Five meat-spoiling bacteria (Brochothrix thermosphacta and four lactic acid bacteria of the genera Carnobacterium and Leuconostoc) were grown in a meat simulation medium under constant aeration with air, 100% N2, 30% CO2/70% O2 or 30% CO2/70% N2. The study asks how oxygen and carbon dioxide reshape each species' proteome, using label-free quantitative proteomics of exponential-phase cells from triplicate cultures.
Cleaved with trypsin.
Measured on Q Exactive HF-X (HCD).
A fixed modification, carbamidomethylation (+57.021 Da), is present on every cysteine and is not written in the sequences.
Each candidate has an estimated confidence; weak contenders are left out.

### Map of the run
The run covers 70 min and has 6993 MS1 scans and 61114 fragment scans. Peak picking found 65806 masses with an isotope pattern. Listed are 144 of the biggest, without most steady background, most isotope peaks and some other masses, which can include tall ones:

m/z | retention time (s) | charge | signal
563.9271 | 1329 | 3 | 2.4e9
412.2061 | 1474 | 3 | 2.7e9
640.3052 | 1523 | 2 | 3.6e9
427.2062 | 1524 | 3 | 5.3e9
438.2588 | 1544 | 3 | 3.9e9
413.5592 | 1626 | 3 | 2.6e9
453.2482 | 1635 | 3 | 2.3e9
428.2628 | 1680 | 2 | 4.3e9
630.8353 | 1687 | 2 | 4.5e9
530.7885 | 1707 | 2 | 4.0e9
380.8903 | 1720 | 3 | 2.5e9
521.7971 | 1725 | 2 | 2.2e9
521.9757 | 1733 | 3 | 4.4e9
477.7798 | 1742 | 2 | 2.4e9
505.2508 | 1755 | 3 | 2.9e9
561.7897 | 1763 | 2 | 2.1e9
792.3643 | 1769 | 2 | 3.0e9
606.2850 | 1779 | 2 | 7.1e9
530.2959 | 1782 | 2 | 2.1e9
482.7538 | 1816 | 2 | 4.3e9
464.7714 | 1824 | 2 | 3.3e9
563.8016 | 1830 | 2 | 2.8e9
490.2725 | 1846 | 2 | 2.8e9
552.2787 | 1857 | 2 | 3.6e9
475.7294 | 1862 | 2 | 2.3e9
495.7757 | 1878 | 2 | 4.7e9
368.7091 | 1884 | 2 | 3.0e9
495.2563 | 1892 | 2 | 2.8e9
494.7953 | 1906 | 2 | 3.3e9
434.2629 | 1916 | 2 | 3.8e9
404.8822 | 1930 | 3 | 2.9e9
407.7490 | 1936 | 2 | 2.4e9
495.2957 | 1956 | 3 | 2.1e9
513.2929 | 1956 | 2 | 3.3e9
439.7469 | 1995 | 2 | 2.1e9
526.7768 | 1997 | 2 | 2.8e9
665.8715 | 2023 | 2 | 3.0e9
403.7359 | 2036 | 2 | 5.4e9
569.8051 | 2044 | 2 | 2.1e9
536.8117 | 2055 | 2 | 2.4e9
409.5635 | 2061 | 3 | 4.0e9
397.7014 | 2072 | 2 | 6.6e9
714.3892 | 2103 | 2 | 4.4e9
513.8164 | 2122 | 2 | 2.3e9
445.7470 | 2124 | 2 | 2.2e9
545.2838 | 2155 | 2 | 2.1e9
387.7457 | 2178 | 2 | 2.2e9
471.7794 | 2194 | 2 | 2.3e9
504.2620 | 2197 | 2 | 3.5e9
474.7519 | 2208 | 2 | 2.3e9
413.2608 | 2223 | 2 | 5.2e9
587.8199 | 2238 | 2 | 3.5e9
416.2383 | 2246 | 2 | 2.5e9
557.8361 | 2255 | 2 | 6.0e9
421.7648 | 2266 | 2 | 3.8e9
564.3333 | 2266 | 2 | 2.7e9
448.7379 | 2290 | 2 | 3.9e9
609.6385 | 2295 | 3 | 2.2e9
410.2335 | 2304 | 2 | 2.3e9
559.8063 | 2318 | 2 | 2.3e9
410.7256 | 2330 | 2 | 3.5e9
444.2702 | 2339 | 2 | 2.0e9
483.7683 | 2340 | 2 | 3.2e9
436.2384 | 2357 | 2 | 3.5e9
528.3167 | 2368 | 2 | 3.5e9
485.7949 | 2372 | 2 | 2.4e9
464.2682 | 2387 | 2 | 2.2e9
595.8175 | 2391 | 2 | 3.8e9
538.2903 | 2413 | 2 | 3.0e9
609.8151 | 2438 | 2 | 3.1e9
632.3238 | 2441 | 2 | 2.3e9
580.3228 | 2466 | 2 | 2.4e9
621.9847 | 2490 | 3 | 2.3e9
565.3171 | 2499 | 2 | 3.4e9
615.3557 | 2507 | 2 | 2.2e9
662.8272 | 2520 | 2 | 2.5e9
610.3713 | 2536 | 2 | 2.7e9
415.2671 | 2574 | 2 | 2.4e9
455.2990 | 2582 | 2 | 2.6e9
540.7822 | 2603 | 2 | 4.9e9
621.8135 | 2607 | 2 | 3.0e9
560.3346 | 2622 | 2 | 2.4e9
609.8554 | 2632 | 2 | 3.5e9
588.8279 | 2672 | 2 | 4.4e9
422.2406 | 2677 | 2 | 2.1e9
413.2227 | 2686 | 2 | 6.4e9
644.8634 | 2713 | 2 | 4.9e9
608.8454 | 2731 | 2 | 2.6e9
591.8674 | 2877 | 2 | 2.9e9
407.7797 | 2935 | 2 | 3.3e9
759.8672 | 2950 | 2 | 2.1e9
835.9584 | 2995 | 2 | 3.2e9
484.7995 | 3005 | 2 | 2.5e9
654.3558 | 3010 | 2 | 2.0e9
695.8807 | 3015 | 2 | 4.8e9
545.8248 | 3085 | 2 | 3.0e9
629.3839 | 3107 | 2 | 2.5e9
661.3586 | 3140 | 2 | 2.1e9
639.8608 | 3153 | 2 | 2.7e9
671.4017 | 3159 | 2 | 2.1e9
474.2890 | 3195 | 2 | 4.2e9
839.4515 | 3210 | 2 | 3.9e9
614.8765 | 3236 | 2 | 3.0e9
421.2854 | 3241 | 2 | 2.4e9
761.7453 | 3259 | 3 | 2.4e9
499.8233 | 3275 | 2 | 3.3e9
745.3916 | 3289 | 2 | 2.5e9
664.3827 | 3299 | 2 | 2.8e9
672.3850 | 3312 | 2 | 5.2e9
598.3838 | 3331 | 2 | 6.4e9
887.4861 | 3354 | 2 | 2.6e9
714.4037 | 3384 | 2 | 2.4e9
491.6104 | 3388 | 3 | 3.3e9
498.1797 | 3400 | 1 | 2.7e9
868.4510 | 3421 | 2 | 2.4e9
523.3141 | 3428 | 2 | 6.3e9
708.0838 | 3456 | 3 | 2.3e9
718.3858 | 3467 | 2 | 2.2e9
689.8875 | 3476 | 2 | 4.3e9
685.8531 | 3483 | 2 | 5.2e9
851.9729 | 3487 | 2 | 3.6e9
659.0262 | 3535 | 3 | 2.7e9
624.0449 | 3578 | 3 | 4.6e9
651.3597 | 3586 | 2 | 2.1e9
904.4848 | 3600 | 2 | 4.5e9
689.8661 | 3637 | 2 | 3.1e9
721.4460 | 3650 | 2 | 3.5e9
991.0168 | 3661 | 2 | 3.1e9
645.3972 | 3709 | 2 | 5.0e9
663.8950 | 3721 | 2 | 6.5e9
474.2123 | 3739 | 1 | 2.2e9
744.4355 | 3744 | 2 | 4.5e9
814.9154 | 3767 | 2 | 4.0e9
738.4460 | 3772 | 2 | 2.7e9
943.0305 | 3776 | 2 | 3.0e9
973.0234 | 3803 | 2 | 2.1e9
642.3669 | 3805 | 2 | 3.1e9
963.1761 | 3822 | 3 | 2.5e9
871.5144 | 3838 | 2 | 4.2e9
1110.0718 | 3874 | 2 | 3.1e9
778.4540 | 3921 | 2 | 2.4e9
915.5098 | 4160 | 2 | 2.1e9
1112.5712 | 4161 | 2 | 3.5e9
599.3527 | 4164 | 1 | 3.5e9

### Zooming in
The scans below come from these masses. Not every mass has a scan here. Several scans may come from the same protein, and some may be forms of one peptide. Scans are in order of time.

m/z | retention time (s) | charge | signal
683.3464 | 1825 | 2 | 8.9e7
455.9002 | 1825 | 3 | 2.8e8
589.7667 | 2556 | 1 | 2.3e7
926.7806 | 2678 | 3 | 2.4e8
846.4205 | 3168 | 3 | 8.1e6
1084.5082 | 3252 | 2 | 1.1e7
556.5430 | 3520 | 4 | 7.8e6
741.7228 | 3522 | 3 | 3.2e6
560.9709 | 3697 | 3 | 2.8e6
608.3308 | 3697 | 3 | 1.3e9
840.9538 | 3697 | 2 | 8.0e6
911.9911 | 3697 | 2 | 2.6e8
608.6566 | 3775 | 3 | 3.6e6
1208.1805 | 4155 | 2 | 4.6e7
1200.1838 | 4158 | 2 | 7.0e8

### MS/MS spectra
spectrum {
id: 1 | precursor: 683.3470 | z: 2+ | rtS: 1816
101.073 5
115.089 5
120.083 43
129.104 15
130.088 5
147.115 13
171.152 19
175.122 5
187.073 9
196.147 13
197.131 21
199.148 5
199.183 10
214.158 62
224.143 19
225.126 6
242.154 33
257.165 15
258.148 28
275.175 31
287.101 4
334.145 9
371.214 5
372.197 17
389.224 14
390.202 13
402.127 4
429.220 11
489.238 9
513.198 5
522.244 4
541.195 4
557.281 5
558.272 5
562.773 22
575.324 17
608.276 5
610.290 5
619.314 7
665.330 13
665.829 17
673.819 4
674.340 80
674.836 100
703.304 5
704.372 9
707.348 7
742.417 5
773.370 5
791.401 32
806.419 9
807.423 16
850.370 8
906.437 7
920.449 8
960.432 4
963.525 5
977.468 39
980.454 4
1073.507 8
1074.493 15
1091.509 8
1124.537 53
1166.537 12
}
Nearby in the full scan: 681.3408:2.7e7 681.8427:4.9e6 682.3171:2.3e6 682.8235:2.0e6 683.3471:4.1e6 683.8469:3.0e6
Proposed peptide: QLFGESEGKDQK
Match confidence: confident
Source protein: Glucose-6-phosphate isomerase (pgi, A0A2R8A240)
Annotation:
101.073 → a1
120.083 → imm F
129.104 → y1-H2O
130.088 → y1-NH3
147.115 → y1
187.073 → internal-GE
214.158 → a2
224.143 → b2-H2O
225.126 → b2-NH3
242.154 → b2
257.165 → y2-H2O
258.148 → y2-NH3
275.175 → y2
334.145 → internal-FGE
371.214 → b3-H2O
372.197 → b3-NH3
389.224 → b3
390.202 → y3
429.220 → b4-NH3
489.238 → y9(2+)
557.281 → b5-H2O
562.773 → y10(2+)
575.324 → y5
610.290 → b11(2+)
619.314 → y11(2+)
674.340 → parent-H2O(2+)
674.836 → parent-NH3(2+)
704.372 → y6
791.401 → y7
920.449 → y8
960.432 → y9-NH3
977.468 → y9
1073.507 → b10-H2O
1074.493 → b10-NH3
1091.509 → b10
1124.537 → y10

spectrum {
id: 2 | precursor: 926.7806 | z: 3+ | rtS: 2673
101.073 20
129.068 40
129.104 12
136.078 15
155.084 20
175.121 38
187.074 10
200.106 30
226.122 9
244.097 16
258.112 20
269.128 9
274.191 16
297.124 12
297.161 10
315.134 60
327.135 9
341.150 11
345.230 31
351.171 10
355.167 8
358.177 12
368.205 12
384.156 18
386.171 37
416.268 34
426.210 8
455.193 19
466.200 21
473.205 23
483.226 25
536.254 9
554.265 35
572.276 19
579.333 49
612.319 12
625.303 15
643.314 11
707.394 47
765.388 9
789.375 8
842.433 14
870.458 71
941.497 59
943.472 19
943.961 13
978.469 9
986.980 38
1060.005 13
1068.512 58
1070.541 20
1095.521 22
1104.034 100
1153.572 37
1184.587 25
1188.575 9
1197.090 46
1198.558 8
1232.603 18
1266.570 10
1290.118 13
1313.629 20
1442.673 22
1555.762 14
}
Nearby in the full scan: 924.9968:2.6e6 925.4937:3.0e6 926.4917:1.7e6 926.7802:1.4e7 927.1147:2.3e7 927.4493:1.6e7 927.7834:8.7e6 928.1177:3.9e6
Proposed peptide: GAADASVAYSSDKLEENEAYQYAAVR
Match confidence: confident
Source protein: Glucose-6-phosphate isomerase (pgi, A0A2R8A240)
Annotation:
101.073 → a2
129.068 → b2
136.078 → imm Y
175.121 → y1
187.074 → internal-AD
200.106 → b3
244.097 → internal-EN
258.112 → internal-AAD
274.191 → y2
297.124 → b4-H2O
315.134 → b4
345.230 → y3
358.177 → a5
386.171 → b5
416.268 → y4
455.193 → b6-H2O
473.205 → b6
554.265 → b7-H2O
572.276 → b7
579.333 → y5
625.303 → b8-H2O
643.314 → b8
707.394 → y6
842.433 → y14(2+)
870.458 → y7
941.497 → y8
943.472 → y16(2+)
978.469 → y17-NH3(2+)
986.980 → y17(2+)
1060.005 → y18-NH3(2+)
1068.512 → y18(2+)
1070.541 → y9
1095.521 → y19-NH3(2+)
1104.034 → y19(2+)
1153.572 → y20(2+)
1184.587 → y10
1188.575 → y21-NH3(2+)
1197.090 → y21(2+)
1232.603 → y22(2+)
1290.118 → y23(2+)
1313.629 → y11
1442.673 → y12
1555.762 → y13

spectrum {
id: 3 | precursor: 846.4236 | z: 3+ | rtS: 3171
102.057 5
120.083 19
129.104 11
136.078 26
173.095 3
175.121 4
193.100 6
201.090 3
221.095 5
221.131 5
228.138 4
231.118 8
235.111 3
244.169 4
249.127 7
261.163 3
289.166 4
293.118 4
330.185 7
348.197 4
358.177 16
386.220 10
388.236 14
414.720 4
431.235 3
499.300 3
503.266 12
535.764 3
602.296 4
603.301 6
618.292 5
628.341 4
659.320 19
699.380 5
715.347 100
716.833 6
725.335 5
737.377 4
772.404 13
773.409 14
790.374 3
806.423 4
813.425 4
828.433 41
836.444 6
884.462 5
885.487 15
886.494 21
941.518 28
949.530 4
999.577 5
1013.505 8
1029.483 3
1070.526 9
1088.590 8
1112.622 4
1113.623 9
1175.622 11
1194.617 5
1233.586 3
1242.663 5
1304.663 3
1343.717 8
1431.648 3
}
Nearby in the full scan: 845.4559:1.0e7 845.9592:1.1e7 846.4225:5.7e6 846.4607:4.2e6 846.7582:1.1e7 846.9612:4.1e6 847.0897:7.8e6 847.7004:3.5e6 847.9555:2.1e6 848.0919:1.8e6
Proposed peptide: GALKEEANAEGYESFIIPDDVGGR
Match confidence: confident
Source protein: Glucose-6-phosphate isomerase (pgi, A0A2R8A240)
Annotation:
102.057 → imm E
120.083 → imm F
136.078 → imm Y
173.095 → internal-EA-CO
175.121 → y1
193.100 → internal-GY-CO
201.090 → internal-EA
221.095 → internal-GY
235.111 → internal-SF
261.163 → internal-FI
289.166 → y3
293.118 → internal-YE
358.177 → y7(2+)
388.236 → y4
414.720 → y8(2+)
499.300 → b5
503.266 → y5
535.764 → b11(2+)
618.292 → y6
628.341 → b6
699.380 → b7
715.347 → y7
725.335 → b14(2+)
813.425 → b8
828.433 → y8
884.462 → b9
941.518 → y9
1013.505 → b10
1070.526 → b11
1088.590 → y10
1175.622 → y11
1233.586 → b12
1304.663 → y12
1431.648 → b14-H2O
Likely also present: FTVTENIILGSEPNR, charge 2, m/z 845.45; its peaks: b2 249.127, b3 348.197, y3 386.220, y5 602.296, y6 659.320, y7 772.404, y8 885.487, y10 1112.622

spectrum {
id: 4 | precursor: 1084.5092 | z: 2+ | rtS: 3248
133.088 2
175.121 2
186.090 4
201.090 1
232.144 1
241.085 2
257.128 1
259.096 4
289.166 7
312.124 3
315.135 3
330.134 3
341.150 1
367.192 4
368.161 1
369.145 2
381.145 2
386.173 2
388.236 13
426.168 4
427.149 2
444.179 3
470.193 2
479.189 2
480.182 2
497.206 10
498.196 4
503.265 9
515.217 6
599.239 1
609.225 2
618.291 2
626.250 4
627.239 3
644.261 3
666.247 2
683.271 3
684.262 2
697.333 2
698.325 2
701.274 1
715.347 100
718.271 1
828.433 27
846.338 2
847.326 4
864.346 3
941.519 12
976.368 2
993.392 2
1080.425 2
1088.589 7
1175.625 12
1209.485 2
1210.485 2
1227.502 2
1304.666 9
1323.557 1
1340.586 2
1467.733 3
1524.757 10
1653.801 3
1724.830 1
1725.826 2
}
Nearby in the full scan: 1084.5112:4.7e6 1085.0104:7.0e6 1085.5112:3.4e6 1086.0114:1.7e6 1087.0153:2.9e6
Against scan 3, the neutral mass is about 369.25 Da lighter. The peaks in common include scan 3's y5, y6, y7, y8, y9, y10, y11 and y12. Shifted by that mass: scan 3's b6 to 259.096 (b2 here), b7 to 330.134 (b3 here), b8 to 444.179 (b4 here), b9 to 515.217 (b5 here), b10 to 644.261 (b6 here).
Proposed peptide: EEANAEGYESFIIPDDVGGR
Match confidence: confident
Source protein: Glucose-6-phosphate isomerase (pgi, A0A2R8A240)
Annotation:
175.121 → y1
186.090 → internal-AN
201.090 → internal-EA
232.144 → y2
241.085 → b2-H2O
257.128 → internal-ANA
259.096 → b2
289.166 → y3
312.124 → b3-H2O
315.135 → internal-EAN
330.134 → b3
386.173 → internal-EANA
388.236 → y4
426.168 → b4-H2O
427.149 → b4-NH3
444.179 → b4
497.206 → b5-H2O
503.265 → y5
515.217 → b5
618.291 → y6
626.250 → b6-H2O
627.239 → b6-NH3
644.261 → b6
683.271 → b7-H2O
684.262 → b7-NH3
697.333 → y7-H2O
698.325 → y7-NH3
715.347 → y7
828.433 → y8
846.338 → b8-H2O
847.326 → b8-NH3
864.346 → b8
941.519 → y9
976.368 → b9-NH3
993.392 → b9
1080.425 → b10
1088.589 → y10
1175.625 → y11
1209.485 → b11-H2O
1210.485 → b11-H2O+i
1227.502 → b11
1304.666 → y12
1323.557 → b12-NH3
1340.586 → b12
1467.733 → y13
1524.757 → y14
1653.801 → y15
1724.830 → y16
1725.826 → y16+i

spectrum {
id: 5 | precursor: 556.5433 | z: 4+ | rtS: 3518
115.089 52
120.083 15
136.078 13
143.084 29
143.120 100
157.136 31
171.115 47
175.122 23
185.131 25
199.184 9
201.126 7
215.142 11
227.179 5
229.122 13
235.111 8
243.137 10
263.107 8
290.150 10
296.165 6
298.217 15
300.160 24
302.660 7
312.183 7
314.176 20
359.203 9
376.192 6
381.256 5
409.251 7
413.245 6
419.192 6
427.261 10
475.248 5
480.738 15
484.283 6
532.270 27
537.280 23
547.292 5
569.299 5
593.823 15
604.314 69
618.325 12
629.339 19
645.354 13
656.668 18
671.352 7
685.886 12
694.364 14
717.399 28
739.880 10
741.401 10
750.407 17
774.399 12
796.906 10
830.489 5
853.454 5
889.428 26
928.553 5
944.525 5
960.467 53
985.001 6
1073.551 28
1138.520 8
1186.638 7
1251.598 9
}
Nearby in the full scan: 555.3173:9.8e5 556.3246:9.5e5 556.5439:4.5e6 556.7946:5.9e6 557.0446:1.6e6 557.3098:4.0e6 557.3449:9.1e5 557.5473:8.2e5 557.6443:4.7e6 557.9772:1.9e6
Proposed peptide: AALDFLNHSFYNLIGKEDR
Match confidence: confident
Source protein: Glucose-6-phosphate isomerase (pgi, A0A2R8A240)
Annotation:
115.089 → a2
120.083 → imm F
136.078 → imm Y
143.084 → b2
175.122 → y1
290.150 → y2
302.660 → y5(2+)
359.203 → y6(2+)
376.192 → internal-LDF
419.192 → y3
547.292 → y4
569.299 → y14(3+)
604.314 → y5
618.325 → y15(3+)
656.668 → y16(3+)
671.352 → y11(2+)
694.364 → y17(3+)
717.399 → y6
739.880 → y12(2+)
796.906 → y13(2+)
830.489 → y7
853.454 → y14(2+)
944.525 → y8
Likely also present: AVELALLADELGYHR, charge 3, m/z 557.31; its peaks: b2 171.115, b3 300.160, y2 312.183, b4 413.245, y3 475.248, b5 484.283, y4 532.270, y5 645.354, y6 774.399, y7 889.428, y8 960.467, y9 1073.551, y10 1186.638

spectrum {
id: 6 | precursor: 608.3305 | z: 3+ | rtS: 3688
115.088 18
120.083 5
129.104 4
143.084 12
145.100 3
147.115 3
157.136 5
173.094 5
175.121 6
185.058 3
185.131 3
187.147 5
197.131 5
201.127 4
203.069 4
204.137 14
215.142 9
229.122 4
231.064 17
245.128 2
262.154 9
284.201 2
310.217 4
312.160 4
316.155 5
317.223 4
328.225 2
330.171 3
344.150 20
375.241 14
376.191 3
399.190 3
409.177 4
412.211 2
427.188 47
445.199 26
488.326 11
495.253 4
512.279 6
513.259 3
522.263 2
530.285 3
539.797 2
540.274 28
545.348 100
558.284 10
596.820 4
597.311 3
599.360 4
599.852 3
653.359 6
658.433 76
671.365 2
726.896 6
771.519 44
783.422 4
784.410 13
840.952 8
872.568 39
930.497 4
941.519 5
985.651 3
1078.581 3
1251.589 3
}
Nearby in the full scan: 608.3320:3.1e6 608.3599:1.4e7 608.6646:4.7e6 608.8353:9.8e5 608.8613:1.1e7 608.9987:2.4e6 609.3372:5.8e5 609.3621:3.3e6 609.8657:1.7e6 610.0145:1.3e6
Against scan 5, the neutral mass is about 400.17 Da lighter. The peaks in common include that scan's b2. Shifted by that mass, divided by the ion's charge: scan 5's y4 to 147.115 (y1 here), y5 to 204.137 (y2 here), y6 to 317.223 (y3 here), y12(2+) to 539.797 (y9(2+) here), y13(2+) to 596.820 (y10(2+) here).
Proposed peptide: AALDFLNHSFYNLIGK
Match confidence: probable
Source protein: Glucose-6-phosphate isomerase (pgi, A0A2R8A240)
Annotation:
115.088 → a2
120.083 → imm F
129.104 → y1-H2O
143.084 → b2
147.115 → y1
204.137 → y2
317.223 → y3
539.797 → y9(2+)
596.820 → y10(2+)
653.359 → y11(2+)
726.896 → y12(2+)
784.410 → y13(2+)
840.952 → y14(2+)
941.519 → y8
1078.581 → y9
Likely also present: DDLTLIGIISR, charge 2, m/z 608.36; its peaks: y1 175.121, b2 231.064, y2 262.154, b3 344.150, y3 375.241, b4 445.199, y4 488.326, y5 545.348, b5 558.284, y6 658.433, y7 771.519, y8 872.568, y9 985.651

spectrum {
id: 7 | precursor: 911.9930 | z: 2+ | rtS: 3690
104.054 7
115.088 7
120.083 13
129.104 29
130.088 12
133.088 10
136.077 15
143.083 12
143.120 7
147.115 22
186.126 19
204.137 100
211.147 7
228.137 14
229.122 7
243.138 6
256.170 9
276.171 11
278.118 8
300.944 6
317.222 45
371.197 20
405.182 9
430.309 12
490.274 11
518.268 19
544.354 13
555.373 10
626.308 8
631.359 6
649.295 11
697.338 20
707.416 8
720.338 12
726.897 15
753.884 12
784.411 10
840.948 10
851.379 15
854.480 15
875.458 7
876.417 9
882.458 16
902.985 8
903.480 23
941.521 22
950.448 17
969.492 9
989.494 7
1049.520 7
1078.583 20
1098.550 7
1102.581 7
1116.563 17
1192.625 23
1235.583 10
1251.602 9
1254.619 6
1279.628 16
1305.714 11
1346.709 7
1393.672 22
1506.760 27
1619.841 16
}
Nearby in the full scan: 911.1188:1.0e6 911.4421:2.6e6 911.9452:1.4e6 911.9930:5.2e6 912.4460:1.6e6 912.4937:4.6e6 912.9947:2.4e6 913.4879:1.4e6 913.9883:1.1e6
The same neutral mass as scan 6, at another charge and at about the same time. Recurring here: scan 6's y1, y2, y3, y8, y9, y12(2+), y13(2+) and y14(2+).
Proposed peptide: AALDFLNHSFYNLIGK
Match confidence: confident
Source protein: Glucose-6-phosphate isomerase (pgi, A0A2R8A240)
Annotation:
115.088 → a2
120.083 → imm F
129.104 → y1-H2O
130.088 → y1-NH3
136.077 → imm Y
143.083 → b2
147.115 → y1
186.126 → y2-H2O
204.137 → y2
228.137 → internal-LN
229.122 → internal-LD
256.170 → b3
278.118 → internal-YN
317.222 → y3
371.197 → b4
430.309 → y4
490.274 → a5
518.268 → b5
544.354 → y5
631.359 → b6
697.338 → b12(2+)
707.416 → y6
726.897 → y12(2+)
753.884 → b13(2+)
784.411 → y13(2+)
840.948 → y14(2+)
882.458 → b8
902.985 → parent-H2O(2+)
903.480 → parent-NH3(2+)
941.521 → y8
969.492 → b9
1078.583 → y9
1098.550 → b10-H2O
1116.563 → b10
1192.625 → y10
1279.628 → b11
1305.714 → y11
1393.672 → b12
1506.760 → b13
1619.841 → b14

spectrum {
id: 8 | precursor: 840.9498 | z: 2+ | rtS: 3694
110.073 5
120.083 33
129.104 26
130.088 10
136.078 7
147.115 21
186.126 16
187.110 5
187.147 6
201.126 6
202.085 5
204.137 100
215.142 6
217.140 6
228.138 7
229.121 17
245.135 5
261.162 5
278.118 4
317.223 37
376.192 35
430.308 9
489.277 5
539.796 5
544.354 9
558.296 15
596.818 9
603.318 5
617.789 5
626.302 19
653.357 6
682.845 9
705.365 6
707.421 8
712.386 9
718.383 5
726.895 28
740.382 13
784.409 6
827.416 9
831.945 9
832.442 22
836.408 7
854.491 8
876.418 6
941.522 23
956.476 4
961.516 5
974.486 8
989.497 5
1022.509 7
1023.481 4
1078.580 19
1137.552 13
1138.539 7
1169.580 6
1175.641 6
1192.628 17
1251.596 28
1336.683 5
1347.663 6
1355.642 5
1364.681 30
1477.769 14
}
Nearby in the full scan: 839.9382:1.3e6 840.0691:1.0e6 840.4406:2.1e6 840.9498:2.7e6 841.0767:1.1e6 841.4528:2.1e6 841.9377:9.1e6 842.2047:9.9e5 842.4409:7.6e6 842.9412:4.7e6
Against scan 6, the neutral mass is about 142.08 Da lighter. The two peak together, so the shorter may have broken off the longer in the ion source. The peaks in common include scan 6's y3, y8, y9, y9(2+), y10(2+), y11(2+), y12(2+) and y13(2+).
Proposed peptide: LDFLNHSFYNLIGK
Match confidence: confident
Source protein: Glucose-6-phosphate isomerase (pgi, A0A2R8A240)
Annotation:
110.073 → imm H
120.083 → imm F
129.104 → y1-H2O
130.088 → y1-NH3
136.078 → imm Y
147.115 → y1
186.126 → y2-H2O
187.110 → y2-NH3
201.126 → a2
204.137 → y2
228.138 → internal-LN
229.121 → b2
261.162 → internal-FL
278.118 → internal-YN
317.223 → y3
376.192 → b3
430.308 → y4
489.277 → b4
539.796 → y9(2+)
544.354 → y5
596.818 → y10(2+)
603.318 → b5
617.789 → b10-NH3(2+)
626.302 → b10(2+)
653.357 → y11(2+)
682.845 → b11(2+)
707.421 → y6
712.386 → a6
718.383 → y12-NH3(2+)
726.895 → y12(2+)
740.382 → b6
784.409 → y13(2+)
827.416 → b7
831.945 → parent-H2O(2+)
832.442 → parent-NH3(2+)
854.491 → y7
941.522 → y8
956.476 → b8-H2O
974.486 → b8
1078.580 → y9
1137.552 → b9
1192.628 → y10
1251.596 → b10
1336.683 → a11
1347.663 → b11-NH3
1364.681 → b11
1477.769 → b12

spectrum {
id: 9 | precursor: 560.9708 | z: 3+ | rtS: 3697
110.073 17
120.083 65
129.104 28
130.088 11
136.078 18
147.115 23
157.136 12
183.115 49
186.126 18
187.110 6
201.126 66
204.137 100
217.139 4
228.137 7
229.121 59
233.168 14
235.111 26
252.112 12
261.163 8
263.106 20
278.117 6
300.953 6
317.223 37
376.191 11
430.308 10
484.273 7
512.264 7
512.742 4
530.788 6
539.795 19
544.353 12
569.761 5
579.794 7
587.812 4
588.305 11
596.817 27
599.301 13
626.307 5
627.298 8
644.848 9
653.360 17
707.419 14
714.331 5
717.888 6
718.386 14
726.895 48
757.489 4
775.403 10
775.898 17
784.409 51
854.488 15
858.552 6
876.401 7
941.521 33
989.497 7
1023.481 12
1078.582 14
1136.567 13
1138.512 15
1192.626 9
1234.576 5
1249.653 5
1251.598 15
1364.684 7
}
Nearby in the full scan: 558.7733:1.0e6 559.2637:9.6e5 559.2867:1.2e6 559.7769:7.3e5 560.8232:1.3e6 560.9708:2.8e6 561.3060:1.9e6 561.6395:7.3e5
The same neutral mass as scan 8, at another charge and at about the same time. Recurring here: scan 8's y8, y9, y9(2+), y10, y10(2+), y11(2+), y12(2+) and y13(2+).
Proposed peptide: LDFLNHSFYNLIGK
Match confidence: confident
Source protein: Glucose-6-phosphate isomerase (pgi, A0A2R8A240)
Annotation:
110.073 → imm H
120.083 → imm F
129.104 → y1-H2O
130.088 → y1-NH3
136.078 → imm Y
147.115 → y1
186.126 → y2-H2O
187.110 → y2-NH3
201.126 → a2
204.137 → y2
228.137 → internal-LN
229.121 → b2
233.168 → internal-FL-CO
235.111 → internal-SF
252.112 → internal-NH
261.163 → internal-FL
263.106 → internal-DF
278.117 → internal-YN
317.223 → y3
376.191 → b3
430.308 → y4
530.788 → y9-H2O(2+)
539.795 → y9(2+)
544.353 → y5
587.812 → y10-H2O(2+)
588.305 → y10-NH3(2+)
596.817 → y10(2+)
626.307 → b10(2+)
644.848 → y11-NH3(2+)
653.360 → y11(2+)
707.419 → y6
717.888 → y12-H2O(2+)
718.386 → y12-NH3(2+)
726.895 → y12(2+)
775.403 → y13-H2O(2+)
775.898 → y13-NH3(2+)
784.409 → y13(2+)
854.488 → y7
941.521 → y8
1078.582 → y9
1192.626 → y10
1234.576 → b10-NH3
1251.598 → b10
1364.684 → b11

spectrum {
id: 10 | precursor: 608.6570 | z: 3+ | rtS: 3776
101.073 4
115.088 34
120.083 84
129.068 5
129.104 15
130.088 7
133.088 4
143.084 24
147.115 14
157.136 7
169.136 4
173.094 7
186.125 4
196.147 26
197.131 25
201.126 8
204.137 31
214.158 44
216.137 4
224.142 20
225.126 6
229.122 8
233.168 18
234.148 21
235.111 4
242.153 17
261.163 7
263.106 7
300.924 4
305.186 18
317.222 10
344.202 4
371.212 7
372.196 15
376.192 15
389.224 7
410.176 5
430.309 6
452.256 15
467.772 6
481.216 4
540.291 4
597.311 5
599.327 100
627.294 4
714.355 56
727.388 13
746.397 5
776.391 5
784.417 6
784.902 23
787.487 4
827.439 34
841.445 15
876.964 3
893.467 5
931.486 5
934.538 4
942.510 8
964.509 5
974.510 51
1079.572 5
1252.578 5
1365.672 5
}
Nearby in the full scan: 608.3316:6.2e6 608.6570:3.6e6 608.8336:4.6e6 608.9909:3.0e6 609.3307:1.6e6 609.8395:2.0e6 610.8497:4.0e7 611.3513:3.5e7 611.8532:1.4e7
Relative to scan 7, the neutral mass is about 0.98 Da heavier. Recurring here: that scan's b2, y1, y2, y3 and y4. Moved by the same mass, divided by the ion's charge: scan 7's y8 to 942.510, y9 to 1079.572, y12(2+) to 727.388, y13(2+) to 784.902, y14(2+) to 841.445.
Proposed peptide: AALDFLNHSFYN[Deamidated]LIGK
Match confidence: probable
Source protein: Glucose-6-phosphate isomerase (pgi, A0A2R8A240)
Annotation:
115.088 → a2
120.083 → imm F
129.104 → y1-H2O
130.088 → y1-NH3
143.084 → b2
147.115 → y1
186.125 → y2-H2O
204.137 → y2
317.222 → y3
376.192 → internal-LDF
430.309 → y4
540.291 → y9(2+)
597.311 → y10(2+)
727.388 → y12(2+)
776.391 → y13-NH3(2+)
784.902 → y13(2+)
841.445 → y14(2+)
876.964 → y15(2+)
942.510 → y8
1079.572 → y9

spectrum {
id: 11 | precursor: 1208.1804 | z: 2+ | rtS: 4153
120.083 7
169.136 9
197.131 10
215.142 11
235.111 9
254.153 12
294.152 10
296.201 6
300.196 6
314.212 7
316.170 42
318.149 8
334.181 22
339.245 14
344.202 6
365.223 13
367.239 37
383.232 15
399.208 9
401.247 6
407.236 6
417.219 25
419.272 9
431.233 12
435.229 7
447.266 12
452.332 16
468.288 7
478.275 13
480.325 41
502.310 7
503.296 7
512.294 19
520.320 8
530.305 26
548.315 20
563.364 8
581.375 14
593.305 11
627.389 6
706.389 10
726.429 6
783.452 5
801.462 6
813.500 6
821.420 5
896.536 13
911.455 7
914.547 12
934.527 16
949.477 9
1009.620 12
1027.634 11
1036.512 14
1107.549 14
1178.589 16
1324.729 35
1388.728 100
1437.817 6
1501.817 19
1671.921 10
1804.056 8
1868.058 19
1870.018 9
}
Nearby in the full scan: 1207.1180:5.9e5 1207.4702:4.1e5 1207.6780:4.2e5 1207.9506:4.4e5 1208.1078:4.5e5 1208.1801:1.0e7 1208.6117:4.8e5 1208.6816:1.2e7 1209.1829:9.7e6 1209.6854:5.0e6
Proposed peptide: FSVLTPVGLLPIAASGADIDALM[Oxidation]K
Match confidence: confident
Source protein: Glucose-6-phosphate isomerase (pgi, A0A2R8A240)
Annotation:
120.083 → imm F
169.136 → internal-PV-CO
197.131 → internal-PV
215.142 → internal-LT
235.111 → b2
254.153 → internal-PVG
294.152 → y2
296.201 → internal-VLT-H2O
300.196 → internal-SVL
314.212 → internal-VLT
316.170 → b3-H2O
334.181 → b3
367.239 → internal-PVGL
401.247 → internal-SVLT
407.236 → y3
419.272 → a4
447.266 → b4
478.275 → y4
480.325 → internal-PVGLL
520.320 → a5
530.305 → b5-H2O
548.315 → b5
593.305 → y5
706.389 → y6
726.429 → b7-H2O
783.452 → b8-H2O
801.462 → b8
821.420 → y7
896.536 → b9-H2O
914.547 → b9
934.527 → y19(2+)
949.477 → y9
1009.620 → b10-H2O
1027.634 → b10
1036.512 → y10
1107.549 → y11
1178.589 → y12
1324.729 → y14-CH4SO
1388.728 → y14
1437.817 → y15-CH4SO
1501.817 → y15
1671.921 → y17
1804.056 → y19-CH4SO
1868.058 → y19

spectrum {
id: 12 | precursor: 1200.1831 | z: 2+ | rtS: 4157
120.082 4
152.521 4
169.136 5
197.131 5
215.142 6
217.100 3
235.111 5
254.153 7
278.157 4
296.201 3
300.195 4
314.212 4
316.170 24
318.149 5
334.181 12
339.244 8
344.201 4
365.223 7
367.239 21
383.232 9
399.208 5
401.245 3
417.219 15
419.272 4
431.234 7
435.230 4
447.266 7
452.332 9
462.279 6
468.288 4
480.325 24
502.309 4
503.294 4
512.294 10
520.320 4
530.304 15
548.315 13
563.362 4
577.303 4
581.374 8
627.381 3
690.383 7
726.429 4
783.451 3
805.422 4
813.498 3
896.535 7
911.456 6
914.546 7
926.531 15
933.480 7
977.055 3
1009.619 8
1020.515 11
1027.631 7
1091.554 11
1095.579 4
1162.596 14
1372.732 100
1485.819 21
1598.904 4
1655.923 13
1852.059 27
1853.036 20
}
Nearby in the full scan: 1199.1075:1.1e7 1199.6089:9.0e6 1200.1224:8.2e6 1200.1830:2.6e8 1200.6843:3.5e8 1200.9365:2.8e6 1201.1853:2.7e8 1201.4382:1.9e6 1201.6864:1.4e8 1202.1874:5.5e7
Relative to scan 11, this peptide measures about 15.99 Da lighter. Shared peaks include scan 11's b2, b3, b4, b5, b9 and b10. Shifted by that mass: that scan's y2 to 278.157, y4 to 462.279, y5 to 577.303, y7 to 805.422, y9 to 933.480.
Proposed peptide: FSVLTPVGLLPIAASGADIDALMK
Match confidence: confident
Source protein: Glucose-6-phosphate isomerase (pgi, A0A2R8A240)
Annotation:
120.082 → imm F
169.136 → internal-PV-CO
197.131 → internal-PV
215.142 → internal-LT
217.100 → b2-H2O
235.111 → b2
254.153 → internal-PVG
278.157 → y2
296.201 → internal-VLT-H2O
300.195 → internal-SVL
314.212 → internal-VLT
316.170 → b3-H2O
334.181 → b3
367.239 → internal-PVGL
401.245 → internal-SVLT
419.272 → a4
447.266 → b4
462.279 → y4
480.325 → internal-PVGLL
520.320 → a5
530.304 → b5-H2O
548.315 → b5
577.303 → y5
726.429 → b7-H2O
783.451 → b8-H2O
805.422 → y7
896.535 → b9-H2O
914.546 → b9
926.531 → y19(2+)
933.480 → y9
977.055 → y20(2+)
1009.619 → b10-H2O
1020.515 → y10
1027.631 → b10
1091.554 → y11
1162.596 → y12
1372.732 → y14
1485.819 → y15
1598.904 → y16
1655.923 → y17
1852.059 → y19

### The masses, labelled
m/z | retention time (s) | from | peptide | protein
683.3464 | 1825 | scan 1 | QLFGESEGKDQK | pgi
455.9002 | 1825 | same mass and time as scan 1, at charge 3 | QLFGESEGKDQK | pgi
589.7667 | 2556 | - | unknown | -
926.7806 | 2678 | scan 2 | GAADASVAYSSDKLEENEAYQYAAVR | pgi
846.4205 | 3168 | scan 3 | GALKEEANAEGYESFIIPDDVGGR | pgi
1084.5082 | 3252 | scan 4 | EEANAEGYESFIIPDDVGGR | pgi
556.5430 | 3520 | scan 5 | AALDFLNHSFYNLIGKEDR | pgi
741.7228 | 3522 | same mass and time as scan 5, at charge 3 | AALDFLNHSFYNLIGKEDR | pgi
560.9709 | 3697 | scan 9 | LDFLNHSFYNLIGK | pgi
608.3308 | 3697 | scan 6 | AALDFLNHSFYNLIGK | pgi
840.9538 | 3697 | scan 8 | LDFLNHSFYNLIGK | pgi
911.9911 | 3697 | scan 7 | AALDFLNHSFYNLIGK | pgi
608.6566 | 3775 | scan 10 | AALDFLNHSFYN[Deamidated]LIGK | pgi
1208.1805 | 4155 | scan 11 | FSVLTPVGLLPIAASGADIDALM[Oxidation]K | pgi
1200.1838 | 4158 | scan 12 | FSVLTPVGLLPIAASGADIDALMK | pgi

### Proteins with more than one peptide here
- Scans 1, 2, 3, 4, 5, 6, 7, 8, 9, 10, 11 and 12: 8 peptides of Glucose-6-phosphate isomerase (pgi, A0A2R8A240). These scans cover residues 90-108, 184-257 and 286-297 of its 448 residues.